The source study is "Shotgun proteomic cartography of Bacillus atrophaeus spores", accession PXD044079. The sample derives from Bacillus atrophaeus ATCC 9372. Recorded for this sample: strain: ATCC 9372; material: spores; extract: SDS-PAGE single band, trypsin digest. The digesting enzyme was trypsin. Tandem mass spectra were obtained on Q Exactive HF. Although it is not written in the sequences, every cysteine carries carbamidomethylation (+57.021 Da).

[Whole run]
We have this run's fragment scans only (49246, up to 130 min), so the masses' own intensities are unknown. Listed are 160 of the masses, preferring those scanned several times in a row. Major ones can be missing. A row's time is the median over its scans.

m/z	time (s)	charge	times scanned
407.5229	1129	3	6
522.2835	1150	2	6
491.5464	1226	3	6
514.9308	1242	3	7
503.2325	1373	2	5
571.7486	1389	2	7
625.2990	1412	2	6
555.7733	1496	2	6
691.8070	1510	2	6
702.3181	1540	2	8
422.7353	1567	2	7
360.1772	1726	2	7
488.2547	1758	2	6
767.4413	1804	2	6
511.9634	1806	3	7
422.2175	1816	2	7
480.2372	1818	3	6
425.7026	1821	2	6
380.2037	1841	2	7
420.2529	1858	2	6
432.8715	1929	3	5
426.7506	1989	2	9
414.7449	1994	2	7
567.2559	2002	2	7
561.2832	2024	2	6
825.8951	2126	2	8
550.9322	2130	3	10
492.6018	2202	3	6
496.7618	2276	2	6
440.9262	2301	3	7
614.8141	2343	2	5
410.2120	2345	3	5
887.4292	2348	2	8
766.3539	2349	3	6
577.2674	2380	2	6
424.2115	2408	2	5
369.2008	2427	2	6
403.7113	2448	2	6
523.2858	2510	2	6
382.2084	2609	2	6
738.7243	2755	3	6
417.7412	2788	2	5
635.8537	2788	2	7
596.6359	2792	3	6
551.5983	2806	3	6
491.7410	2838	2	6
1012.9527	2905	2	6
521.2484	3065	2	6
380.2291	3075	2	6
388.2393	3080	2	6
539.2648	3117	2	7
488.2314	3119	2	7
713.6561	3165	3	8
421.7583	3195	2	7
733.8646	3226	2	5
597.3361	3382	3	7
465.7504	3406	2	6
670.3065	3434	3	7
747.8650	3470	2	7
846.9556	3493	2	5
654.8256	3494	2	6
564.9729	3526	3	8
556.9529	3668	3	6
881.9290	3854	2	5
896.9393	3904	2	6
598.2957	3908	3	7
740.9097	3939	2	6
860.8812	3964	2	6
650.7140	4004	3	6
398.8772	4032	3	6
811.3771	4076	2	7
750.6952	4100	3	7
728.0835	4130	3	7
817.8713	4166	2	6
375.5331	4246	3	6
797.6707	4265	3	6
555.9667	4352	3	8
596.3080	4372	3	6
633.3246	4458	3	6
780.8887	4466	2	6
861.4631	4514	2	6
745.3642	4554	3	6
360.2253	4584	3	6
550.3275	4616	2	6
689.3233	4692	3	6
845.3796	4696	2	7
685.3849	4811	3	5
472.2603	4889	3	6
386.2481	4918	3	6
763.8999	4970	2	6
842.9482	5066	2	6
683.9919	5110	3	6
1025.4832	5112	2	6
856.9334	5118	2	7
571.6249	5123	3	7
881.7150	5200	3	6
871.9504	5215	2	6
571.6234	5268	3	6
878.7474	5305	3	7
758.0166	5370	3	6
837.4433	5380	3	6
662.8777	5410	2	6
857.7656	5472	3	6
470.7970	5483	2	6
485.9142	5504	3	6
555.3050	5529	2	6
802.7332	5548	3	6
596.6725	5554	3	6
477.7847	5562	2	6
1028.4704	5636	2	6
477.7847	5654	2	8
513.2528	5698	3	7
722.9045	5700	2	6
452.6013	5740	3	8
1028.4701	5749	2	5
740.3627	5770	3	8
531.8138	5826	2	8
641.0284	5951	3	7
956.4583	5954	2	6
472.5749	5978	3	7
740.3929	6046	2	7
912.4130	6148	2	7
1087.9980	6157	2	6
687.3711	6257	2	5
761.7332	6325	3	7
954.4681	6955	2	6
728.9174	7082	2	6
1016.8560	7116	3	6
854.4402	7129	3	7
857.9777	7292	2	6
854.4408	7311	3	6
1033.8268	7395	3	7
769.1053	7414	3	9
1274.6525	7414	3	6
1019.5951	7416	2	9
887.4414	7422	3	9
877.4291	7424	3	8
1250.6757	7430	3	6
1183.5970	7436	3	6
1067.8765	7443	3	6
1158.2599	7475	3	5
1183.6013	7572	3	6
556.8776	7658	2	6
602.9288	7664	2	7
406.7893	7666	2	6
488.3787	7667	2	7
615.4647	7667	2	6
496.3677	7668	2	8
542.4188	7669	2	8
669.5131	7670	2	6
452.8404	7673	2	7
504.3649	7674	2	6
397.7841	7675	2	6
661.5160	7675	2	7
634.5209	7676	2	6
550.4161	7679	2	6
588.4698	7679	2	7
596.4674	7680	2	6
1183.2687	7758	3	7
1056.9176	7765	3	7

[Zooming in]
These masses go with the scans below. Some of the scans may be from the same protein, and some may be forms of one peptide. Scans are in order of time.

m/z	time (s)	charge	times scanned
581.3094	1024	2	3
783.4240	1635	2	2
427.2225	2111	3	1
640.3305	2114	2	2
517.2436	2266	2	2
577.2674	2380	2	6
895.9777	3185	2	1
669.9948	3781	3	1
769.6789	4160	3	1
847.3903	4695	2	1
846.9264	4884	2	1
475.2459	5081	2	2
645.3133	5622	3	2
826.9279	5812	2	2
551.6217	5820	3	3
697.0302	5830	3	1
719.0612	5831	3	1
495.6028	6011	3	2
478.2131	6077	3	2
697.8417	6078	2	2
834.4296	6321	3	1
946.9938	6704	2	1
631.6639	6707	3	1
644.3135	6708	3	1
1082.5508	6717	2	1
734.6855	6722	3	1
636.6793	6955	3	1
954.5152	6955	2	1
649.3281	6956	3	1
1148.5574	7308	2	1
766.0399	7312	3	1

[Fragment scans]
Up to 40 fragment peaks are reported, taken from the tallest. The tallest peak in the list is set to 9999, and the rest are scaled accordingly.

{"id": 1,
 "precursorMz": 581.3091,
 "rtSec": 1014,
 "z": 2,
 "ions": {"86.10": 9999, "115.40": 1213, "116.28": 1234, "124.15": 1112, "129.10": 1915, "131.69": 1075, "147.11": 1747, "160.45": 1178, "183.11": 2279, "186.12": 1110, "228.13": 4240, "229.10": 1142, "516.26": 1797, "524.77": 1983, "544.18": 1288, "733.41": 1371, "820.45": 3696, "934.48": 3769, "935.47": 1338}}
Fragment assignments: L/I immonium 86.10 | y1-H2O 129.10 | y1 147.11 | b2 228.13 | y9-NH3^2+ 516.26 | y9^2+ 524.77 | y6 733.41 | y7 820.45 | y8 934.48
Plausible peptides: {"LNNSTELKDK": "almost certain, 99%"}
From: General stress protein (BATR1942_20825, A0ABM5M4J8)

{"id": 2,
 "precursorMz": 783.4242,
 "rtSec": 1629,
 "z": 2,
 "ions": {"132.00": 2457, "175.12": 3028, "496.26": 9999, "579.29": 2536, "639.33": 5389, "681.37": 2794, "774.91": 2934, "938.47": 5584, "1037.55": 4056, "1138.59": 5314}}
Fragment assignments: y1 175.12 | y4 496.26 | y6 681.37 | parent-NH3^2+ 774.91 | y8 938.47 | y9 1037.55 | y10 1138.59
Plausible peptides: {"VGSLATVEQGKPHSR": "highly likely, 90%"}
From: General stress protein (BATR1942_20825, A0ABM5M4J8)

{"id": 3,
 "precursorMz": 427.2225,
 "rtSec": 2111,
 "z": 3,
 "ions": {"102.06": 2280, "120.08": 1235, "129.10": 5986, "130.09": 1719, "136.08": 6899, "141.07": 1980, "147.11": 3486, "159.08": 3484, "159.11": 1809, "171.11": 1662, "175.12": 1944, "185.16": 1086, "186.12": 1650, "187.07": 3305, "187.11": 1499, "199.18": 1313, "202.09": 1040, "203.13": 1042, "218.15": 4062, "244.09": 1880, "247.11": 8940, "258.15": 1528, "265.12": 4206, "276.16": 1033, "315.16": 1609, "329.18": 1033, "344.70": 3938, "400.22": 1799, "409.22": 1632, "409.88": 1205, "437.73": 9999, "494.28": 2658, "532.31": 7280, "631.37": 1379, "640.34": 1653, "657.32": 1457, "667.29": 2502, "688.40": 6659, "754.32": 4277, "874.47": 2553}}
Fragment assignments: a1 102.06 | y1-H2O 129.10 | y1-NH3 130.09 | Y immonium 136.08 | y1 147.11 | internal GE-CO 159.08 | internal LG 171.11 | internal GK 186.12 | internal GE 187.07 | y2 218.15 | internal GEG 244.09 | y5-NH3^2+ 258.15 | a2 265.12 | internal GKE 315.16 | y3-H2O 329.18 | y7^2+ 344.70 | y8-H2O^2+ 400.22 | y8^2+ 409.22 | y9^2+ 437.73 | y10^2+ 494.28 | y5 532.31 | y6 631.37 | y7 688.40 | y9 874.47
Plausible peptides: {"EYLGEGVGKEAK": "almost certain, 99%"}
From: Glutamyl-tRNA(Gln) amidotransferase subunit A (gatA, A0ABM5LTF3)

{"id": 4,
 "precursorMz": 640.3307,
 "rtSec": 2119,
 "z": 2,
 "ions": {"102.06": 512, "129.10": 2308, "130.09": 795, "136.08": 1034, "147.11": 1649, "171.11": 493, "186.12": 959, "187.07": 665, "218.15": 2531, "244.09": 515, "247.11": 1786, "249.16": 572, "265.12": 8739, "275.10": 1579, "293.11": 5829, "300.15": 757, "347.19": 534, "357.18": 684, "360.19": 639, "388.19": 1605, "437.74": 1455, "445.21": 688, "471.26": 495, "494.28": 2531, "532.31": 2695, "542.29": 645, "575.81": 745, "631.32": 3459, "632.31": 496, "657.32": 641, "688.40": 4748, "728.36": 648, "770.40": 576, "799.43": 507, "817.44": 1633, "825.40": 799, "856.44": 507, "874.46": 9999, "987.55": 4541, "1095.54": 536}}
Same neutral mass as scan 3, at another charge and at about the same time. The peaks in common include scan 3's y1, y2, y5, y7, y9, y9^2+ and y10^2+.
Fragment assignments: a1 102.06 | y1-H2O 129.10 | y1-NH3 130.09 | Y immonium 136.08 | y1 147.11 | internal LG 171.11 | internal GK 186.12 | internal GE 187.07 | y2 218.15 | internal GEG 244.09 | a2 265.12 | b2-H2O 275.10 | b2 293.11 | internal LGE 300.15 | y3 347.19 | internal LGEG 357.18 | b3-H2O 388.19 | y9^2+ 437.74 | b4-H2O 445.21 | y10^2+ 494.28 | y5 532.31 | y11^2+ 575.81 | parent-H2O^2+ 631.32 | y7 688.40 | y8-H2O 799.43 | y8 817.44 | y9-H2O 856.44 | y9 874.46 | y10 987.55
Plausible peptides: {"EYLGEGVGKEAK": "almost certain, 99%"}
From: Glutamyl-tRNA(Gln) amidotransferase subunit A (gatA, A0ABM5LTF3)

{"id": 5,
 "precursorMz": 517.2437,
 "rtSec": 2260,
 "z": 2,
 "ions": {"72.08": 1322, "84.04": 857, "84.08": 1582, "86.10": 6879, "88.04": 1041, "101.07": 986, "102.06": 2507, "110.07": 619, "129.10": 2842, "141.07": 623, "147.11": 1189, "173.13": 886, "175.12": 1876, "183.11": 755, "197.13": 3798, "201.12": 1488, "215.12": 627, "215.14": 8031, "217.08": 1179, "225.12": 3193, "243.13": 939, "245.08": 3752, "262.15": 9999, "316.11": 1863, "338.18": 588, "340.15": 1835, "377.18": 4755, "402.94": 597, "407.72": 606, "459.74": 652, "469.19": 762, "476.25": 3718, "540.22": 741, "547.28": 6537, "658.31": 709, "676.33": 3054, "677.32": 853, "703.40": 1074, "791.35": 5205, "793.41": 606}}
Fragment assignments: V immonium 72.08 | E-H2O immonium 84.04 | L/I immonium 86.10 | D immonium 88.04 | a1 102.06 | y1 175.12 | a2 215.14 | internal DE-CO 217.08 | b2-H2O 225.12 | b2 243.13 | internal DE 245.08 | y2 262.15 | internal DEA 316.11 | b3-H2O 340.15 | y3 377.18 | b4-H2O 469.19 | y4 476.25 | y5 547.28 | y6-H2O 658.31 | y6 676.33 | y7 791.35
Plausible peptides: {"ELDEAVDSR": "almost certain, 99%"}
From: Glutamyl-tRNA(Gln) amidotransferase subunit A (gatA, A0ABM5LTF3)

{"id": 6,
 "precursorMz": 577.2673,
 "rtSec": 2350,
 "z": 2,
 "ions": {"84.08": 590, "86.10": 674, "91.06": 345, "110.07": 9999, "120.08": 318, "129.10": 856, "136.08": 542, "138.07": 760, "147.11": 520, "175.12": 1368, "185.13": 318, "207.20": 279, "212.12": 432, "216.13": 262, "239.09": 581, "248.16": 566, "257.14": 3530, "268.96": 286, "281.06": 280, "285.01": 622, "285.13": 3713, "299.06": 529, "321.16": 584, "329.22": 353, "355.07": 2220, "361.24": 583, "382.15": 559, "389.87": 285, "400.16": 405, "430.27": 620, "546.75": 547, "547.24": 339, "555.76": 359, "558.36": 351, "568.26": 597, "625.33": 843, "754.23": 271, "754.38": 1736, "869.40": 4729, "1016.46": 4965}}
Fragment assignments: H immonium 110.07 | F immonium 120.08 | Y immonium 136.08 | y1 175.12 | a2 257.14 | b2 285.13 | y2-NH3 321.16 | b3-H2O 382.15 | b3 400.16 | parent-H2O^2+ 568.26 | y5 625.33 | y6 754.38 | y7 869.40 | y8 1016.46
Plausible peptides: {"HFDESTVYR": "almost certain, 99%"}
From: Glutamyl-tRNA(Gln) amidotransferase subunit A (gatA, A0ABM5LTF3)

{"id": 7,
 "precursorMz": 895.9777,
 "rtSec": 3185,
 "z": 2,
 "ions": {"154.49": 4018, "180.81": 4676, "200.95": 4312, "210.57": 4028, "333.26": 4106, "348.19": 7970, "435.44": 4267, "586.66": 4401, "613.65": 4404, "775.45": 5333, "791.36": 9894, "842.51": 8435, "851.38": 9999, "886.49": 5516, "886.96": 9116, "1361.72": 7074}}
Fragment assignments: y3 348.19 | y6 775.45 | parent-NH3^2+ 886.96 | y11 1361.72
Plausible peptides: {"LNNSTELKDKLWNSK picked at isotope +1": "less likely, 25%", "something unlisted": "more likely than not, 75%"}
From: General stress protein (BATR1942_20825, A0ABM5M4J8), if the peptide is right

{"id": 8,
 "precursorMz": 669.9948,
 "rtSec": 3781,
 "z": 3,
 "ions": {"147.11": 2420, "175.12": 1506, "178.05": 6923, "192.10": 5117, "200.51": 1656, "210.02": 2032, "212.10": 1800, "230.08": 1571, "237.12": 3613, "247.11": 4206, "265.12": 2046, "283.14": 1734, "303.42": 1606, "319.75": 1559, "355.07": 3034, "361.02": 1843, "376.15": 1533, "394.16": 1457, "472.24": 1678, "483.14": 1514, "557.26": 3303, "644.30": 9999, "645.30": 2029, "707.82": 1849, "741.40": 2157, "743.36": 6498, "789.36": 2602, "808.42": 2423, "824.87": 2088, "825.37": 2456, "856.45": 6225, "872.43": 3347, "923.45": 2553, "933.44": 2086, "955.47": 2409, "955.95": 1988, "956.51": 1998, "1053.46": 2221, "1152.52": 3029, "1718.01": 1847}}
Fragment assignments: none made
Plausible peptides: unidentified

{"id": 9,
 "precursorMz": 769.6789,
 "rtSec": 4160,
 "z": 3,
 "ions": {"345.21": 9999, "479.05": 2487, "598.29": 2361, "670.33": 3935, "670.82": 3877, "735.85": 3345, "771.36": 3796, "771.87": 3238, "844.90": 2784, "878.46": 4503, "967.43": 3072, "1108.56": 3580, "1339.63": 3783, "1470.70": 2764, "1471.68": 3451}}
Fragment assignments: y3 345.21 | y11^2+ 598.29 | y13^2+ 670.33 | y14^2+ 735.85 | y15^2+ 771.36 | y16^2+ 844.90 | y8 878.46 | y10 1108.56 | y13 1339.63 | y14 1470.70
Plausible peptides: {"LNM(ox)DEFAMGSSTENSGFKPTK": "highly likely, 90%"}
From: Glutamyl-tRNA(Gln) amidotransferase subunit A (gatA, A0ABM5LTF3)

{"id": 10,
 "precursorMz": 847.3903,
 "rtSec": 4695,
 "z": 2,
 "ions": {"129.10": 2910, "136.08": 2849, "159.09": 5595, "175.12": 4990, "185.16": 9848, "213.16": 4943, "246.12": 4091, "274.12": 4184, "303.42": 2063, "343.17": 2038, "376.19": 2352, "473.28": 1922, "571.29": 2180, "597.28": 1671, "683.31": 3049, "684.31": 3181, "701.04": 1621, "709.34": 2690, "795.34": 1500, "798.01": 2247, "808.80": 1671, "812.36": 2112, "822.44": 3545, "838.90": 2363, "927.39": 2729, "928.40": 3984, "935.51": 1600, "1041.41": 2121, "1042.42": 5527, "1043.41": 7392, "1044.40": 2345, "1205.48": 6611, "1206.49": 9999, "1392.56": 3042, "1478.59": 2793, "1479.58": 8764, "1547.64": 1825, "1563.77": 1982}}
Fragment assignments: none made
Plausible peptides: no confident match

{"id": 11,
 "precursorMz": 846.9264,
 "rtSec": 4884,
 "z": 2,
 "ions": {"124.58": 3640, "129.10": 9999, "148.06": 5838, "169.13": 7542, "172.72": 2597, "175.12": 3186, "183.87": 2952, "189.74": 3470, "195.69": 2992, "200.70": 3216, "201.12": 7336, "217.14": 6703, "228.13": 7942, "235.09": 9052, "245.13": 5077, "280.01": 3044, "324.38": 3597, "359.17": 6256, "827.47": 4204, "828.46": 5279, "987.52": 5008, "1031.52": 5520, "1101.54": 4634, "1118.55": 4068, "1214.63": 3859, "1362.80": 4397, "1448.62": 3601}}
Fragment assignments: y1 148.06 | a2 217.14 | y2 235.09 | b2 245.13 | b3 359.17 | b10 1031.52 | b11 1118.55
Plausible peptides: {"LMNAGEKTSVSLNLSE": "highly likely, 90%"}
From: General stress protein (BATR1942_20825, A0ABM5M4J8)

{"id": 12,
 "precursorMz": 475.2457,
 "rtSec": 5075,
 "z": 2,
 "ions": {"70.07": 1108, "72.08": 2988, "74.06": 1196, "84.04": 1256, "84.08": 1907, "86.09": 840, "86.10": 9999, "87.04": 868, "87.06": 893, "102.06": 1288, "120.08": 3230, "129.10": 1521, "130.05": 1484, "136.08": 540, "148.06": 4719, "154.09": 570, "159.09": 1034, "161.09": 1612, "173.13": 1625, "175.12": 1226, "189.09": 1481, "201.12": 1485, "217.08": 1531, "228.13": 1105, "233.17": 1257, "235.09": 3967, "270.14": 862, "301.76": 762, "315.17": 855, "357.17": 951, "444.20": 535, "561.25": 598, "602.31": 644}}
Fragment assignments: V immonium 72.08 | a1 74.06 | E-H2O immonium 84.04 | L/I immonium 86.10 | N immonium 87.06 | E immonium 102.06 | y1-H2O 130.05 | y1 148.06 | a2 161.09 | internal SL-CO 173.13 | b2 189.09 | internal SL 201.12 | y2-H2O 217.08 | internal LN 228.13 | y2 235.09 | b3-H2O 270.14 | internal SLN 315.17 | b4-H2O 357.17 | y4-H2O 444.20 | b6 602.31
Plausible peptides: {"TSVSLNLSE": "almost certain, 99%"}
From: General stress protein (BATR1942_20825, A0ABM5M4J8)

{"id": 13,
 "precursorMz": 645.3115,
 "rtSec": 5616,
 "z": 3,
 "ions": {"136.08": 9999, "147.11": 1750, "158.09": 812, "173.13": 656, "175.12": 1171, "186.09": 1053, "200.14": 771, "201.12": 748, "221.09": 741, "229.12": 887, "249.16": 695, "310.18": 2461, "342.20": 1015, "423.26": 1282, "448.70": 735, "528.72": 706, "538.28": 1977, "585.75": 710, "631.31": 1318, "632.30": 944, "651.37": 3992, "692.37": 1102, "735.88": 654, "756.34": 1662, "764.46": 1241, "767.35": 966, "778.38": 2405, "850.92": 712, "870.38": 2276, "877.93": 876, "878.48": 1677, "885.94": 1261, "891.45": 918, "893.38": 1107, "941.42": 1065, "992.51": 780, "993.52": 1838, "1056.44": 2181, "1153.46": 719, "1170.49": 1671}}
Fragment assignments: Y immonium 136.08 | y1 147.11 | internal NA-CO 158.09 | internal NA 186.09 | internal LD-CO 201.12 | b2 221.09 | internal LD 229.12 | y2 310.18 | internal LLD 342.20 | y3 423.26 | b9^2+ 528.72 | y4 538.28 | b10^2+ 585.75 | y5 651.37 | b6 756.34 | y6 764.46 | b7 870.38 | y15^2+ 885.94 | b8 941.42 | y8 993.52 | b9 1056.44 | b10-NH3 1153.46 | b10 1170.49
Plausible peptides: {"YGYRTDNADNLLDLYK": "highly likely, 90%"}
From: Glutamyl-tRNA(Gln) amidotransferase subunit A (gatA, A0ABM5LTF3)

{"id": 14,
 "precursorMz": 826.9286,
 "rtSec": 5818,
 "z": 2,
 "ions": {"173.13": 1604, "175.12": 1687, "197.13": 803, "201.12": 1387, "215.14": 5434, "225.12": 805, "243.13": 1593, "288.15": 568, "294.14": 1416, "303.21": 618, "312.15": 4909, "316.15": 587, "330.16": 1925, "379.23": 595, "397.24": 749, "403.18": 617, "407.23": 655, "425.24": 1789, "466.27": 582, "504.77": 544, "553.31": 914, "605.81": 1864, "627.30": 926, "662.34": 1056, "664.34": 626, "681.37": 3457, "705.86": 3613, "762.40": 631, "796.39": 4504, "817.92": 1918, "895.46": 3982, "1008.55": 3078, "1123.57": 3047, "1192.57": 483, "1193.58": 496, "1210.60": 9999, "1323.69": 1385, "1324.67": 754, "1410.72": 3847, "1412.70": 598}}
Fragment assignments: internal IS-CO 173.13 | y1 175.12 | internal IS 201.12 | a2 215.14 | b2-H2O 225.12 | b2 243.13 | internal SIS 288.15 | y2 303.21 | b3-H2O 312.15 | internal ISD 316.15 | b3 330.16 | internal SISD 403.18 | b4-H2O 425.24 | y3 466.27 | y8^2+ 504.77 | y4 553.31 | y10^2+ 605.81 | b6-H2O 627.30 | y11^2+ 662.34 | y5-NH3 664.34 | y5 681.37 | y12^2+ 705.86 | y13^2+ 762.40 | y6 796.39 | parent-H2O^2+ 817.92 | y7 895.46 | y8 1008.55 | y9 1123.57 | y10-NH3 1193.58 | y10 1210.60 | y11 1323.69 | y12 1410.72
Plausible peptides: {"EISISDLVDQSYKR": "almost certain, 99%"}
From: Glutamyl-tRNA(Gln) amidotransferase subunit A (gatA, A0ABM5LTF3)

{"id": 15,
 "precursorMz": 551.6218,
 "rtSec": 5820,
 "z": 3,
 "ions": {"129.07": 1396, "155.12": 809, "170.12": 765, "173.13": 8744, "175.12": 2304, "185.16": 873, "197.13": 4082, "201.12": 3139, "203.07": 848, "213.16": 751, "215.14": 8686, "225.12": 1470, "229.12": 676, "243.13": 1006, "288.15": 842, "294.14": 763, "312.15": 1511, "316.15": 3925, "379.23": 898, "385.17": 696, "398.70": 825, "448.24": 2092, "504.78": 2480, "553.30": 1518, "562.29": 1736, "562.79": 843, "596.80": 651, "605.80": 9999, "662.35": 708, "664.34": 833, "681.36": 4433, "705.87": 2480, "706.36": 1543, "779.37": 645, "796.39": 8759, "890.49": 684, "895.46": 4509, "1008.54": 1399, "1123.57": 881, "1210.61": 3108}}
Same neutral mass as scan 14, in a different charge state and at about the same time. The peaks in common include scan 14's y7, y8, y8^2+, y9, y10, y10^2+, y11^2+ and y12^2+.
Fragment assignments: internal IS-CO 173.13 | y1 175.12 | internal LV-CO 185.16 | internal IS 201.12 | internal SD 203.07 | internal LV 213.16 | a2 215.14 | b2-H2O 225.12 | internal DL 229.12 | b2 243.13 | internal SIS 288.15 | b3-H2O 312.15 | internal ISD 316.15 | y6^2+ 398.70 | y7^2+ 448.24 | y8^2+ 504.78 | y4 553.30 | y9^2+ 562.29 | y10-H2O^2+ 596.80 | y10^2+ 605.80 | y11^2+ 662.35 | y5-NH3 664.34 | y5 681.36 | y12^2+ 705.87 | y6-NH3 779.37 | y6 796.39 | y7 895.46 | y8 1008.54 | y9 1123.57 | y10 1210.61
Plausible peptides: {"EISISDLVDQSYKR": "almost certain, 99%"}
From: Glutamyl-tRNA(Gln) amidotransferase subunit A (gatA, A0ABM5LTF3)

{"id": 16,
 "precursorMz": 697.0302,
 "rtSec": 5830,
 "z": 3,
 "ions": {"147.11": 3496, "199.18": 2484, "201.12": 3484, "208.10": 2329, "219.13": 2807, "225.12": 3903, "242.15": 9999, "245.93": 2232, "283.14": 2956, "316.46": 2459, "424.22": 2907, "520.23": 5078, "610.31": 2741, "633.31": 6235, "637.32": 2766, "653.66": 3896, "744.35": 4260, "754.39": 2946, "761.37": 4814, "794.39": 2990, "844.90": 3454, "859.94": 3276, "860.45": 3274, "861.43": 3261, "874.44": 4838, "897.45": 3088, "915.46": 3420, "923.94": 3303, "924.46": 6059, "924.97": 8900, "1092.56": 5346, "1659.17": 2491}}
Fragment assignments: y1 147.11 | b2-NH3 225.12 | b2 242.15 | y4 520.23 | y5 633.31 | y6-NH3 744.35 | y6 761.37 | y15^2+ 859.94 | y7 874.44 | y16-H2O^2+ 915.46 | y16^2+ 924.46 | y9 1092.56
Plausible peptides: {"IQEVDGKVQAFLQLDEEK": "highly likely, 90%"}
From: Glutamyl-tRNA(Gln) amidotransferase subunit A (gatA, A0ABM5LTF3)

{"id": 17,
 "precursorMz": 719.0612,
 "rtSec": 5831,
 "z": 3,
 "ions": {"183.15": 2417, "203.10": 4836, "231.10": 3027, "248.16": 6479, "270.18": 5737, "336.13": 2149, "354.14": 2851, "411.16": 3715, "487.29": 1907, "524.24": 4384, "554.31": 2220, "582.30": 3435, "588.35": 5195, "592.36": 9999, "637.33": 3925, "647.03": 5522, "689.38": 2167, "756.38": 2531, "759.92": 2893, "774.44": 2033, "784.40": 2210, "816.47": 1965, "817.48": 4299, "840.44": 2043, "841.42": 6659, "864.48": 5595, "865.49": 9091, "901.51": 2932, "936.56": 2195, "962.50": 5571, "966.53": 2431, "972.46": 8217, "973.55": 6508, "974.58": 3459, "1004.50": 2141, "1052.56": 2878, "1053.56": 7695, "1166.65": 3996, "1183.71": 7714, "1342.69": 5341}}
Fragment assignments: y2 248.16 | internal IGV 270.18 | b3-H2O 336.13 | b3 354.14 | b4 411.16 | y9^2+ 487.29 | b5 524.24 | y11^2+ 592.36 | b6 637.33 | y18^3+ 647.03 | y6 689.38 | y14^2+ 759.92 | b7 784.40 | y15^2+ 816.47 | y7 817.48 | b8 841.42 | y16-NH3^2+ 864.48 | y17^2+ 901.51 | b9 972.46 | y11 1183.71
Plausible peptides: {"SEHGLLFGMPIGVKDNIVTK": "almost certain, 99%"}
From: Glutamyl-tRNA(Gln) amidotransferase subunit A (gatA, A0ABM5LTF3)

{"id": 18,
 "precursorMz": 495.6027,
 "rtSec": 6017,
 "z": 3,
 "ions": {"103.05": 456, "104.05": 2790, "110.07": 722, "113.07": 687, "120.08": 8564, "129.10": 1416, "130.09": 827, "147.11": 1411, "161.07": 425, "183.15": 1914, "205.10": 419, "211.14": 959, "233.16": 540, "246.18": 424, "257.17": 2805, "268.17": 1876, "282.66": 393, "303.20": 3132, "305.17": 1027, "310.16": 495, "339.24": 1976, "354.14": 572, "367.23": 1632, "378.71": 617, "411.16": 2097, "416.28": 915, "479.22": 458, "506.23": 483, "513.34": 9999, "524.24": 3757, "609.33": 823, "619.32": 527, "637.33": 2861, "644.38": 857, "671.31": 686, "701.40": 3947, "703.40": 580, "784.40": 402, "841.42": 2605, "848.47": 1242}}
Against scan 17, this peptide measures about 670.38 Da lighter. The peaks in common include scan 17's b3, b4, b5, b6, b7 and b8. Moved by the same mass, divided by the ion's charge: that scan's y11 to 513.34 (y5 here), y11^2+ to 257.17 (y5^2+ here).
Fragment assignments: M immonium 104.05 | H immonium 110.07 | F immonium 120.08 | y1-H2O 129.10 | y1-NH3 130.09 | y1 147.11 | internal PI-CO 183.15 | internal FG 205.10 | internal PI 211.14 | y2 246.18 | y5^2+ 257.17 | internal PIG 268.17 | y3 303.20 | b6-H2O^2+ 310.16 | b3 354.14 | internal PIGV 367.23 | b4 411.16 | y4 416.28 | b5-H2O 506.23 | y5 513.34 | b5 524.24 | a6 609.33 | b6-H2O 619.32 | b6 637.33 | y6 644.38 | y7 701.40 | b7 784.40 | b8 841.42 | y8 848.47
Plausible peptides: {"SEHGLLFGMPIGVK": "almost certain, 99%"}
From: Glutamyl-tRNA(Gln) amidotransferase subunit A (gatA, A0ABM5LTF3)

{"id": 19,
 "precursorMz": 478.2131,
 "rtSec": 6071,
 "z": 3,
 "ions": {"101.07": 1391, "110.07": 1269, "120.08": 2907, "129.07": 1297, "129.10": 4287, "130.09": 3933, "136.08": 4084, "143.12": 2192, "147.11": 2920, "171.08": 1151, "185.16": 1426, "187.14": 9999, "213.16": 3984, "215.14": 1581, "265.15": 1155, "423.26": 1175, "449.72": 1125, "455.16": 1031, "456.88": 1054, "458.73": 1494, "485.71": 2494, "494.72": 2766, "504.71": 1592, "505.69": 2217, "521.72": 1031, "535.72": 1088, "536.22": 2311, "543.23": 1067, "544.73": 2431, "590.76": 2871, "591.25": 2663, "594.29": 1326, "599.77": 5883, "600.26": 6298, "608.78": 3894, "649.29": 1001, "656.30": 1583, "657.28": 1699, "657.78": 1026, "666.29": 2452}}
Fragment assignments: y1-H2O 129.10 | y1-NH3 130.09 | Y immonium 136.08 | y1 147.11 | y3 423.26 | y7-H2O^2+ 449.72 | y7^2+ 458.73 | y10-H2O^2+ 599.77 | y10-NH3^2+ 600.26 | y10^2+ 608.78 | y11-H2O^2+ 657.28 | y11-NH3^2+ 657.78 | y11^2+ 666.29
Plausible peptides: {"TDNADNLLDLYK, carrying a calcium ion in place of two protons (+37.947 Da) at an undetermined site": "about even, 40%", "something unlisted": "about even, 60%"}
From: Glutamyl-tRNA(Gln) amidotransferase subunit A (gatA, A0ABM5LTF3), if the peptide is right

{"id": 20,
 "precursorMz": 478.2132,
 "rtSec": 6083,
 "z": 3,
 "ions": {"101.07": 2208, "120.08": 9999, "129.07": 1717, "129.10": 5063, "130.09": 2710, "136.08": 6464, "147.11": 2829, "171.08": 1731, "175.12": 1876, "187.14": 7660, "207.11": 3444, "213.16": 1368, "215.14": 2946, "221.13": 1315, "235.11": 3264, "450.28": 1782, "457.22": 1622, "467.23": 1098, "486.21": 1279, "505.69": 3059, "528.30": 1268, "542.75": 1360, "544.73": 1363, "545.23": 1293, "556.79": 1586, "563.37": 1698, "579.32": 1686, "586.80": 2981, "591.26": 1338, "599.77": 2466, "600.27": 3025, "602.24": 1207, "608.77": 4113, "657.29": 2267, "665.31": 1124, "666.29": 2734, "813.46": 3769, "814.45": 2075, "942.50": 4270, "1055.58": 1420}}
Fragment assignments: y1-H2O 129.10 | y1-NH3 130.09 | Y immonium 136.08 | y1 147.11 | y9-H2O^2+ 542.75 | y10-H2O^2+ 599.77 | y10-NH3^2+ 600.27 | y10^2+ 608.77 | y11-H2O^2+ 657.29 | y11^2+ 666.29
Plausible peptides: {"TDNADNLLDLYK with a calcium ion in place of two protons (+37.947 Da); the site is not settled": "about even, 40%", "something unlisted": "about even, 60%"}
From: Glutamyl-tRNA(Gln) amidotransferase subunit A (gatA, A0ABM5LTF3), if the peptide is right

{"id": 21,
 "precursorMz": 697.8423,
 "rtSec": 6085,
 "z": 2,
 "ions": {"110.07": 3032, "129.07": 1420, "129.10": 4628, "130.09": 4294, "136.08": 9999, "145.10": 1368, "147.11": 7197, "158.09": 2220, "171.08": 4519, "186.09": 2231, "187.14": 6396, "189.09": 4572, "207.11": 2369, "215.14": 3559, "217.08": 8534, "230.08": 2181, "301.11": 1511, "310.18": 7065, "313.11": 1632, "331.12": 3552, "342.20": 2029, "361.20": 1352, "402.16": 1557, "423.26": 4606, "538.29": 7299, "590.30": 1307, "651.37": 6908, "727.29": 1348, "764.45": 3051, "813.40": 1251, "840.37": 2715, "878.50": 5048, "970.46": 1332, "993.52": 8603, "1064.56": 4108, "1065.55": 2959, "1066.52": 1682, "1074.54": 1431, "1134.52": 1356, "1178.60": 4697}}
Compared with scan 13, the neutral mass is about 539.24 Da lighter. The peaks in common include that scan's y1, y2, y3, y4, y5, y6 and y8.
Fragment assignments: y1-H2O 129.10 | y1-NH3 130.09 | Y immonium 136.08 | y1 147.11 | internal NA-CO 158.09 | internal NA 186.09 | a2 189.09 | b2 217.08 | internal DN 230.08 | internal DNA 301.11 | y2 310.18 | b3-H2O 313.11 | b3 331.12 | internal LLD 342.20 | b4 402.16 | y3 423.26 | y4 538.29 | y5 651.37 | b7-NH3 727.29 | y6 764.45 | b8-NH3 840.37 | y7 878.50 | y8 993.52 | y9 1064.56 | y10 1178.60
Plausible peptides: {"TDNADNLLDLYK": "almost certain, 99%"}
From: Glutamyl-tRNA(Gln) amidotransferase subunit A (gatA, A0ABM5LTF3)

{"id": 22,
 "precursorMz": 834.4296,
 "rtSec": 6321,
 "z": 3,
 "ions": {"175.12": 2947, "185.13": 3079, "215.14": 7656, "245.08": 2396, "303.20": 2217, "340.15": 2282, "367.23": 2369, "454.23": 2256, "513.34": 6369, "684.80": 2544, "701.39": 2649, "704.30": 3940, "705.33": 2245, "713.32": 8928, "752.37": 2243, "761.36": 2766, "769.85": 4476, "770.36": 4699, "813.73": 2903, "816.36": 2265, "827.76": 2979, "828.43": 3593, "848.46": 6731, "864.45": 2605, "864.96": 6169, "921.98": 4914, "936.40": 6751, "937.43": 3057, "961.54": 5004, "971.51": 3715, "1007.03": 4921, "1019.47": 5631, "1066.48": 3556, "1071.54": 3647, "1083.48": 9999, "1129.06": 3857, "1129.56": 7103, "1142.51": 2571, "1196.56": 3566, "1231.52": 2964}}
Fragment assignments: a2 215.14 | internal DE 245.08 | y3 303.20 | b3-H2O 340.15 | internal PIGV 367.23 | y5 513.34 | b12^2+ 684.80 | y7 701.39 | b13-H2O^2+ 704.30 | b13^2+ 713.32 | b14-NH3^2+ 761.36 | b14^2+ 769.85 | b14^2+ isotope 770.36 | parent-H2O^3+ 827.76 | y8 848.46 | y17^2+ 921.98 | y9 961.54 | y18^2+ 971.51 | y19^2+ 1007.03 | y20^2+ 1071.54 | y21^2+ 1129.06 | y21^2+ isotope 1129.56 | b11 1231.52
Plausible peptides: {"ELDEAVDSRSEHGLLFGMPIGVK picked at isotope +2": "almost certain, 99%"}
From: Glutamyl-tRNA(Gln) amidotransferase subunit A (gatA, A0ABM5LTF3)

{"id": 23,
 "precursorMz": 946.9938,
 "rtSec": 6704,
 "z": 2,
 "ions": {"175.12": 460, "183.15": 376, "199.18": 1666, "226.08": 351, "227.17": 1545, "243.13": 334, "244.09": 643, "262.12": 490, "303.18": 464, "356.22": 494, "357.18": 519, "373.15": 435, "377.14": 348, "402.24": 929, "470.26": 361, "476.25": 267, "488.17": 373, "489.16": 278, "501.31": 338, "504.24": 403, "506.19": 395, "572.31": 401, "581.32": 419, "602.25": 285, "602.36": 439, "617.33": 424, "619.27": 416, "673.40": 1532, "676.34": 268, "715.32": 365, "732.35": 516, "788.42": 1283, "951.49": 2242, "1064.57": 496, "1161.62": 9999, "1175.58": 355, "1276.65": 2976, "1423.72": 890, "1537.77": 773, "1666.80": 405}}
Fragment assignments: y1 175.12 | a2 199.18 | internal EN-H2O 226.08 | b2 227.17 | internal LE 243.13 | internal EN 244.09 | internal NF 262.12 | y2 303.18 | b3 356.22 | internal LEN 357.18 | internal NFD 377.14 | y3 402.24 | b4 470.26 | y8^2+ 476.25 | y4 501.31 | internal LENF 504.24 | internal ENFD 506.19 | y10-H2O^2+ 572.31 | y10^2+ 581.32 | y5 602.36 | b5 617.33 | y6 673.40 | b6-NH3 715.32 | b6 732.35 | y7 788.42 | y8 951.49 | y9 1064.57 | y10 1161.62 | y11 1276.65 | y12 1423.72 | y13 1537.77 | y14 1666.80
Plausible peptides: {"ILENFDPIYDATVVQR": "almost certain, 99%"}
From: Glutamyl-tRNA(Gln) amidotransferase subunit A (gatA, A0ABM5LTF3)

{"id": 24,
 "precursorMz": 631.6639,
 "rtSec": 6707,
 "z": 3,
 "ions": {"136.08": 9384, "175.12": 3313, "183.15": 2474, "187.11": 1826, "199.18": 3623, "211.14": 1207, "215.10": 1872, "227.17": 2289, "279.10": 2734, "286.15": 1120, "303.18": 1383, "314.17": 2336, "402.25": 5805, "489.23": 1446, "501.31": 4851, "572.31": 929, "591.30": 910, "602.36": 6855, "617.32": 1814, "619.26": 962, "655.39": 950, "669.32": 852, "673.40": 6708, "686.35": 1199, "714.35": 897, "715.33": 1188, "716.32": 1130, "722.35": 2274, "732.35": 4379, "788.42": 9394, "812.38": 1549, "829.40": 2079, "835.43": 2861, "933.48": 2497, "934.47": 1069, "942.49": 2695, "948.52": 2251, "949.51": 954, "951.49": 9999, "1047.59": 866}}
Same neutral mass as scan 23, in a different charge state and at about the same time. Shared peaks include that scan's y1, y2, y3, y4, y5, y6, y7 and y8.
Fragment assignments: Y immonium 136.08 | y1 175.12 | internal PI-CO 183.15 | a2 199.18 | internal PI 211.14 | b2 227.17 | internal YD 279.10 | y2-NH3 286.15 | y2 303.18 | y3 402.25 | internal DPIY 489.23 | y4 501.31 | y10-H2O^2+ 572.31 | y5 602.36 | b5 617.32 | y6-H2O 655.39 | y6 673.40 | b6-H2O 714.35 | b6-NH3 715.33 | b6 732.35 | y7 788.42 | b7-NH3 812.38 | y8-H2O 933.48 | y8-NH3 934.47 | b8 942.49 | y8 951.49
Plausible peptides: {"ILENFDPIYDATVVQR": "almost certain, 99%"}
From: Glutamyl-tRNA(Gln) amidotransferase subunit A (gatA, A0ABM5LTF3)
Probable second peptide in the scan: DVVILMDSITR [z=2] - b2 215.10 | b3 314.17 | y6 722.35 | y7 835.43 | y8 948.52

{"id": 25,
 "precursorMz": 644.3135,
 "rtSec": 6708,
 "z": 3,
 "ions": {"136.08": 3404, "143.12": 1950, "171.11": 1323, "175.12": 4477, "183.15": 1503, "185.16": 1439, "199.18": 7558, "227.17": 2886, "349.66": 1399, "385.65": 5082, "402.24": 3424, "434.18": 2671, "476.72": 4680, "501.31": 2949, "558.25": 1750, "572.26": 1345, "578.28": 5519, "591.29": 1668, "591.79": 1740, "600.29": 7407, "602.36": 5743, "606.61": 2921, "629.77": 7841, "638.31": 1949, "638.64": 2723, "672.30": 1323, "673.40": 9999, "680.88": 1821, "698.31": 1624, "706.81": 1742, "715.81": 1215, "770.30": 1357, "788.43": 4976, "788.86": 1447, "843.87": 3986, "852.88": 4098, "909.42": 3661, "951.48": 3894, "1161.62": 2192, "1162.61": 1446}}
Against scan 23, this peptide measures about 37.95 Da heavier. Recurring here: that scan's b2, y1, y3, y4, y5, y6, y8 and y10. Moved by the same mass: scan 23's b6 to 770.30.
Fragment assignments: Y immonium 136.08 | y1 175.12 | a2 199.18 | b2 227.17 | y3 402.24 | y4 501.31 | y5 602.36 | y15^3+ 606.61 | parent-H2O^3+ 638.31 | parent-H2O^3+ isotope 638.64 | y6 673.40 | b6 770.30 | y14-H2O^2+ 843.87 | y14^2+ 852.88 | y15^2+ 909.42 | y8 951.48 | y10 1161.62
Plausible peptides: {"ILENFDPIYDATVVQR with a calcium ion in place of two protons (+37.947 Da) (unlocalised)": "highly likely, 90%"}
From: Glutamyl-tRNA(Gln) amidotransferase subunit A (gatA, A0ABM5LTF3)

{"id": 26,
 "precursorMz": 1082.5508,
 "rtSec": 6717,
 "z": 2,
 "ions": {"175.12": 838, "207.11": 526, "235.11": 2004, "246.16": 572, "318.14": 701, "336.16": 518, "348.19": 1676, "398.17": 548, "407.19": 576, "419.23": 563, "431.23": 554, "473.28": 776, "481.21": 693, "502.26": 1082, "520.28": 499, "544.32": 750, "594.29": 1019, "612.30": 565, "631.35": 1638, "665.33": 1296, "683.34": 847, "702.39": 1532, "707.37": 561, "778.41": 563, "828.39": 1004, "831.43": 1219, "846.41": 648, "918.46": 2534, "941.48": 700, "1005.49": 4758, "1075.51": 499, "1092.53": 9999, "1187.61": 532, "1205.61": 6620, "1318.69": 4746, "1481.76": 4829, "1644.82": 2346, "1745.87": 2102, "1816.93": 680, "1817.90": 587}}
Fragment assignments: y1 175.12 | a2 207.11 | b2 235.11 | y2 246.16 | internal ATY-H2O 318.14 | internal ATY 336.16 | b3 348.19 | b4 419.23 | y4 473.28 | b5-H2O 502.26 | b5 520.28 | y5 544.32 | y6 631.35 | b6-H2O 665.33 | b6 683.34 | y7 702.39 | b7-H2O 828.39 | y8 831.43 | b7 846.41 | y9 918.46 | b8-H2O 941.48 | y10 1005.49 | y11-NH3 1075.51 | y11 1092.53 | y12 1205.61 | y13 1318.69 | y14 1481.76 | y15 1644.82 | y16 1745.87
Plausible peptides: {"YALATYYLLSSSEASANLAR": "almost certain, 99%"}
From: Glutamyl-tRNA(Gln) amidotransferase subunit A (gatA, A0ABM5LTF3)

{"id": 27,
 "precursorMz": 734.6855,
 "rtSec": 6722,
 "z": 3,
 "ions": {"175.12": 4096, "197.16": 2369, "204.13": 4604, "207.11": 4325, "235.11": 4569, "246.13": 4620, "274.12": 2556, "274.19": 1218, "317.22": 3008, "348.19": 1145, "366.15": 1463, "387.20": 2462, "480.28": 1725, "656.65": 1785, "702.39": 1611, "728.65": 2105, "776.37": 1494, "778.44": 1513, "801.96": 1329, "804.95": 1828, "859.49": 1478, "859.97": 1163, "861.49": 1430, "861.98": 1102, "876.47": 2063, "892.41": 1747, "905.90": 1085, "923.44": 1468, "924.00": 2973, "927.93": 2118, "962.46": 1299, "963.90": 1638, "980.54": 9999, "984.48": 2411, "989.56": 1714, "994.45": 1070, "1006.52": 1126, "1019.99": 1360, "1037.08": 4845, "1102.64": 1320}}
Fragment assignments: y1 175.12 | a2 207.11 | b2 235.11 | b3 348.19 | y18^3+ 656.65 | y7 702.39 | y16^2+ 892.41 | y17^2+ 927.93 | y18^2+ 984.48 | y19^2+ 1019.99
Plausible peptides: {"YALATYYLLSSSEASANLAR with a calcium ion in place of two protons (+37.947 Da) (unlocalised)": "less likely, 35%", "something unlisted": "more likely than not, 65%"}
From: Glutamyl-tRNA(Gln) amidotransferase subunit A (gatA, A0ABM5LTF3), if the peptide is right

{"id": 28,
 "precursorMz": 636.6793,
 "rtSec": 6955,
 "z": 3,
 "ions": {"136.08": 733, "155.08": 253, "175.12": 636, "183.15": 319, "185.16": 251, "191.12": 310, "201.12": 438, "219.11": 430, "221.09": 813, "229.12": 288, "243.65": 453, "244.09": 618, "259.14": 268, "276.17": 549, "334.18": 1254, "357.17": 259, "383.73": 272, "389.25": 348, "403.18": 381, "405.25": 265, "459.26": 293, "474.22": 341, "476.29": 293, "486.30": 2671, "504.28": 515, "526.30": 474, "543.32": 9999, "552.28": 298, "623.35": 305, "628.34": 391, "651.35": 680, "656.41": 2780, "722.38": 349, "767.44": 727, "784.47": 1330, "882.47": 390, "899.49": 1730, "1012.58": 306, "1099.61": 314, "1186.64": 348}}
Fragment assignments: Y immonium 136.08 | internal GP 155.08 | y1 175.12 | internal AF-CO 191.12 | internal SL 201.12 | internal AF 219.11 | b2 221.09 | internal LD 229.12 | y4^2+ 243.65 | internal DQ 244.09 | y2-NH3 259.14 | y2 276.17 | b3 334.18 | internal LDQ 357.17 | y7-H2O^2+ 383.73 | internal SSLD 403.18 | y4 486.30 | b5 504.28 | y5-NH3 526.30 | y5 543.32 | b6 651.35 | y6 656.41 | b7 722.38 | y7-NH3 767.44 | y7 784.47 | y8-NH3 882.47 | y8 899.49 | y9 1012.58 | y10 1099.61 | y11 1186.64
Plausible peptides: {"YGLVAFASSLDQIGPITR": "almost certain, 99%"}
From: Glutamyl-tRNA(Gln) amidotransferase subunit A (gatA, A0ABM5LTF3)

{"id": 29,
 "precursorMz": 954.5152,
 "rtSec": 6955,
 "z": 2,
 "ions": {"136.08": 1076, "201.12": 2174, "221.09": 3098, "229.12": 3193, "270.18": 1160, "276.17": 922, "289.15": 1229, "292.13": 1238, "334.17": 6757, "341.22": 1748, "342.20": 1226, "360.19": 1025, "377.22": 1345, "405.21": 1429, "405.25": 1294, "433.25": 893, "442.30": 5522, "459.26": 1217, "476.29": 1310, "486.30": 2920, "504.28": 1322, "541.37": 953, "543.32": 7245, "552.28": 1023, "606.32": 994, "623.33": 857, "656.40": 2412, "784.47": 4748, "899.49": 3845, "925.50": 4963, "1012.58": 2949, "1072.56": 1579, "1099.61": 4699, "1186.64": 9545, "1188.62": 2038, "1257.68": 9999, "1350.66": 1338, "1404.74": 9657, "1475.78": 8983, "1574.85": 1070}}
The same neutral mass as scan 28, at another charge and at about the same time. Shared peaks include that scan's y4, y5, y6, y7, y8, y9, y10 and y11.
Fragment assignments: Y immonium 136.08 | internal SL 201.12 | b2 221.09 | internal GLV 270.18 | y2 276.17 | b3 334.17 | internal GLVA 341.22 | a4 405.25 | b4 433.25 | y4 486.30 | b5 504.28 | y5 543.32 | y6 656.40 | y7 784.47 | y8 899.49 | y9 1012.58 | y10 1099.61 | y11 1186.64 | y12 1257.68 | y13 1404.74 | y14 1475.78 | y15 1574.85
Plausible peptides: {"YGLVAFASSLDQIGPITR": "almost certain, 99%"}
From: Glutamyl-tRNA(Gln) amidotransferase subunit A (gatA, A0ABM5LTF3)
Probable second peptide in the scan: DLLSEYDFPGDDVPVVK [z=2] - b2 229.12 | y4 442.30 | y5 541.37 | y9 925.50 | y10 1072.56 | y12 1350.66

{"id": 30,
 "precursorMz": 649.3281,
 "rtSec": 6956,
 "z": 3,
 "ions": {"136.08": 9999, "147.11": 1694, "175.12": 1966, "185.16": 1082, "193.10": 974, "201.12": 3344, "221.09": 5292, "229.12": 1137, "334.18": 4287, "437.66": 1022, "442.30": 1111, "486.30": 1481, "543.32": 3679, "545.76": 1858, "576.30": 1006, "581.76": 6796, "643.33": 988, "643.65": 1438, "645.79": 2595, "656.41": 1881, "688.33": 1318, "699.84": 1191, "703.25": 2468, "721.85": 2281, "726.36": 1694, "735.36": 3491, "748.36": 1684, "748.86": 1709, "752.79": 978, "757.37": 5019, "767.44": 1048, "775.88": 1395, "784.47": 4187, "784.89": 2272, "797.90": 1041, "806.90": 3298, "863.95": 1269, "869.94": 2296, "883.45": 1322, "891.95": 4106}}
Relative to scan 28, the neutral mass is about 37.95 Da heavier. Recurring here: scan 28's b2, b3, y1, y4, y5, y6 and y7.
Fragment assignments: Y immonium 136.08 | y1 175.12 | a2 193.10 | internal SL 201.12 | b2 221.09 | b3 334.18 | y4 486.30 | y5 543.32 | parent-H2O^3+ 643.33 | parent-NH3^3+ 643.65 | y6 656.41 | y13^2+ 721.85 | y14-H2O^2+ 748.36 | y14-H2O^2+ isotope 748.86 | y14^2+ 757.37 | y7-NH3 767.44 | y7 784.47 | y15-H2O^2+ 797.90 | y15^2+ 806.90 | y17-NH3^2+ 883.45 | y17^2+ 891.95
Plausible peptides: {"YGLVAFASSLDQIGPITR with a calcium ion in place of two protons (+37.947 Da); the site is not settled": "highly likely, 90%"}
From: Glutamyl-tRNA(Gln) amidotransferase subunit A (gatA, A0ABM5LTF3)

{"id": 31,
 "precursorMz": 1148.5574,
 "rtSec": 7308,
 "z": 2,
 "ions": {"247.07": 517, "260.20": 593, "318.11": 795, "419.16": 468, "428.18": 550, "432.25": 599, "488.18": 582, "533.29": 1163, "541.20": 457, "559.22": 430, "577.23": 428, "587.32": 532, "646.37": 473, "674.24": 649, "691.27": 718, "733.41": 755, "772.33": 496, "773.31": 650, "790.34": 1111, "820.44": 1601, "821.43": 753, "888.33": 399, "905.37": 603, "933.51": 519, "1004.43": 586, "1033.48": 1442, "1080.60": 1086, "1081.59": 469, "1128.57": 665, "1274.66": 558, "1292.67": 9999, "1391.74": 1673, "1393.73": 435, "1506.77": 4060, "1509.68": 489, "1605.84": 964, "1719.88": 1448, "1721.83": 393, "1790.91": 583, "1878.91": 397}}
Fragment assignments: b2 247.07 | y2 260.20 | b3 318.11 | b4 419.16 | y4 432.25 | b5-H2O 488.18 | y5 533.29 | b6-H2O 559.22 | b6 577.23 | y6 646.37 | b7-NH3 674.24 | b7 691.27 | y7 733.41 | b8-H2O 772.33 | b8-NH3 773.31 | b8 790.34 | y8 820.44 | b9-NH3 888.33 | b9 905.37 | y9 933.51 | b10 1004.43 | y10 1080.60 | y12-H2O 1274.66 | y12 1292.67 | y13 1391.74 | y14 1506.77 | y15 1605.84 | y16 1719.88 | y17 1790.91
Plausible peptides: {"MDATSANVDVPDFLSSLTGDIK": "almost certain, 99%"}
From: Glutamyl-tRNA(Gln) amidotransferase subunit A (gatA, A0ABM5LTF3)

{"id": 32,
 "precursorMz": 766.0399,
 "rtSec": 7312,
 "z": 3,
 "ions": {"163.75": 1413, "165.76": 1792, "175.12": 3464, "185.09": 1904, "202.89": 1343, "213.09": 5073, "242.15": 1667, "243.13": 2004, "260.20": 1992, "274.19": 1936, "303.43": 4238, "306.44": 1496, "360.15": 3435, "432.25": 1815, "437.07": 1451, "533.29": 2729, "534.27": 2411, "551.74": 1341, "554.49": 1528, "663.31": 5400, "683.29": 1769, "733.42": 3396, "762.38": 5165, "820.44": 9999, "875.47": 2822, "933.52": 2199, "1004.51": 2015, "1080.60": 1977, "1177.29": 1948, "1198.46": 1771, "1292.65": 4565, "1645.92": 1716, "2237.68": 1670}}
The same neutral mass as scan 31, at another charge and at about the same time. Recurring here: that scan's y2, y4, y5, y7, y8, y9, y10 and y12.
Fragment assignments: y2 260.20 | internal PDF 360.15 | y4 432.25 | y5 533.29 | y7 733.42 | y8 820.44 | y9 933.52 | y10 1080.60 | y12 1292.65
Plausible peptides: {"MDATSANVDVPDFLSSLTGDIK": "highly likely, 90%"}
From: Glutamyl-tRNA(Gln) amidotransferase subunit A (gatA, A0ABM5LTF3)

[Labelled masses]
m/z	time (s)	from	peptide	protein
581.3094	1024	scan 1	LNNSTELKDK	General stress protein (A0ABM5M4J8)
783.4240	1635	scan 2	VGSLATVEQGKPHSR	General stress protein (A0ABM5M4J8)
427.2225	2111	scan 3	EYLGEGVGKEAK	gatA
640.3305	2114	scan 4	EYLGEGVGKEAK	gatA
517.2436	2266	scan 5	ELDEAVDSR	gatA
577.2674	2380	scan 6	HFDESTVYR	gatA
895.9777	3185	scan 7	LNNSTELKDKLWNSK picked at isotope +1 (only a guess)	General stress protein (A0ABM5M4J8), if the peptide is right
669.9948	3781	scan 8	unknown	-
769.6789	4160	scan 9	LNM(ox)DEFAMGSSTENSGFKPTK	gatA
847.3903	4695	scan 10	unknown	-
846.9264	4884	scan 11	LMNAGEKTSVSLNLSE	General stress protein (A0ABM5M4J8)
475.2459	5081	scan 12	TSVSLNLSE	General stress protein (A0ABM5M4J8)
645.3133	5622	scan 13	YGYRTDNADNLLDLYK	gatA
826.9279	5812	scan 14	EISISDLVDQSYKR	gatA
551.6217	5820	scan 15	EISISDLVDQSYKR	gatA
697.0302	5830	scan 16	IQEVDGKVQAFLQLDEEK	gatA
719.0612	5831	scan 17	SEHGLLFGMPIGVKDNIVTK	gatA
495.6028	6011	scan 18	SEHGLLFGMPIGVK	gatA
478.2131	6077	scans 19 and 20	TDNADNLLDLYK + a calcium ion in place of two protons (+37.947 Da) (site open) (only a guess)	gatA, if the peptide is right
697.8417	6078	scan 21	TDNADNLLDLYK	gatA
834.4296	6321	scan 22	ELDEAVDSRSEHGLLFGMPIGVK picked at isotope +2	gatA
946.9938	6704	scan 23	ILENFDPIYDATVVQR	gatA
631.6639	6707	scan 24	ILENFDPIYDATVVQR	gatA
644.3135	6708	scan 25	ILENFDPIYDATVVQR and a calcium ion in place of two protons (+37.947 Da), position not fixed by the fragments	gatA
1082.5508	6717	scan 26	YALATYYLLSSSEASANLAR	gatA
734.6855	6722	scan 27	YALATYYLLSSSEASANLAR with a calcium ion in place of two protons (+37.947 Da); the site is not settled (only a guess)	gatA, if the peptide is right
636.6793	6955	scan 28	YGLVAFASSLDQIGPITR	gatA
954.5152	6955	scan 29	YGLVAFASSLDQIGPITR	gatA
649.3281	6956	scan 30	YGLVAFASSLDQIGPITR, carrying a calcium ion in place of two protons (+37.947 Da) at an undetermined site	gatA
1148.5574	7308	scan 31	MDATSANVDVPDFLSSLTGDIK	gatA
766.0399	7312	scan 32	MDATSANVDVPDFLSSLTGDIK	gatA

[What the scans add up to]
- Scans 1, 2, 11 and 12: 4 peptides of General stress protein (BATR1942_20825, A0ABM5M4J8). These scans cover residues 19-33, 88-97 and 127-142 of its 142 residues. Scan 7 may belong here too.
- Scans 3, 4, 5, 6, 9, 13, 14, 15, 16, 17, 18, 21, 22, 23, 24, 25, 26, 28, 29, 30, 31 and 32: 15 peptides of Glutamyl-tRNA(Gln) amidotransferase subunit A (gatA, A0ABM5LTF3). These scans cover residues 19-50, 57-85, 95-110, 122-142, 201-218, 236-257, 266-277, 304-323, 329-344 and 459-467 of its 485 residues. Scans 19, 20 and 27 may belong here too.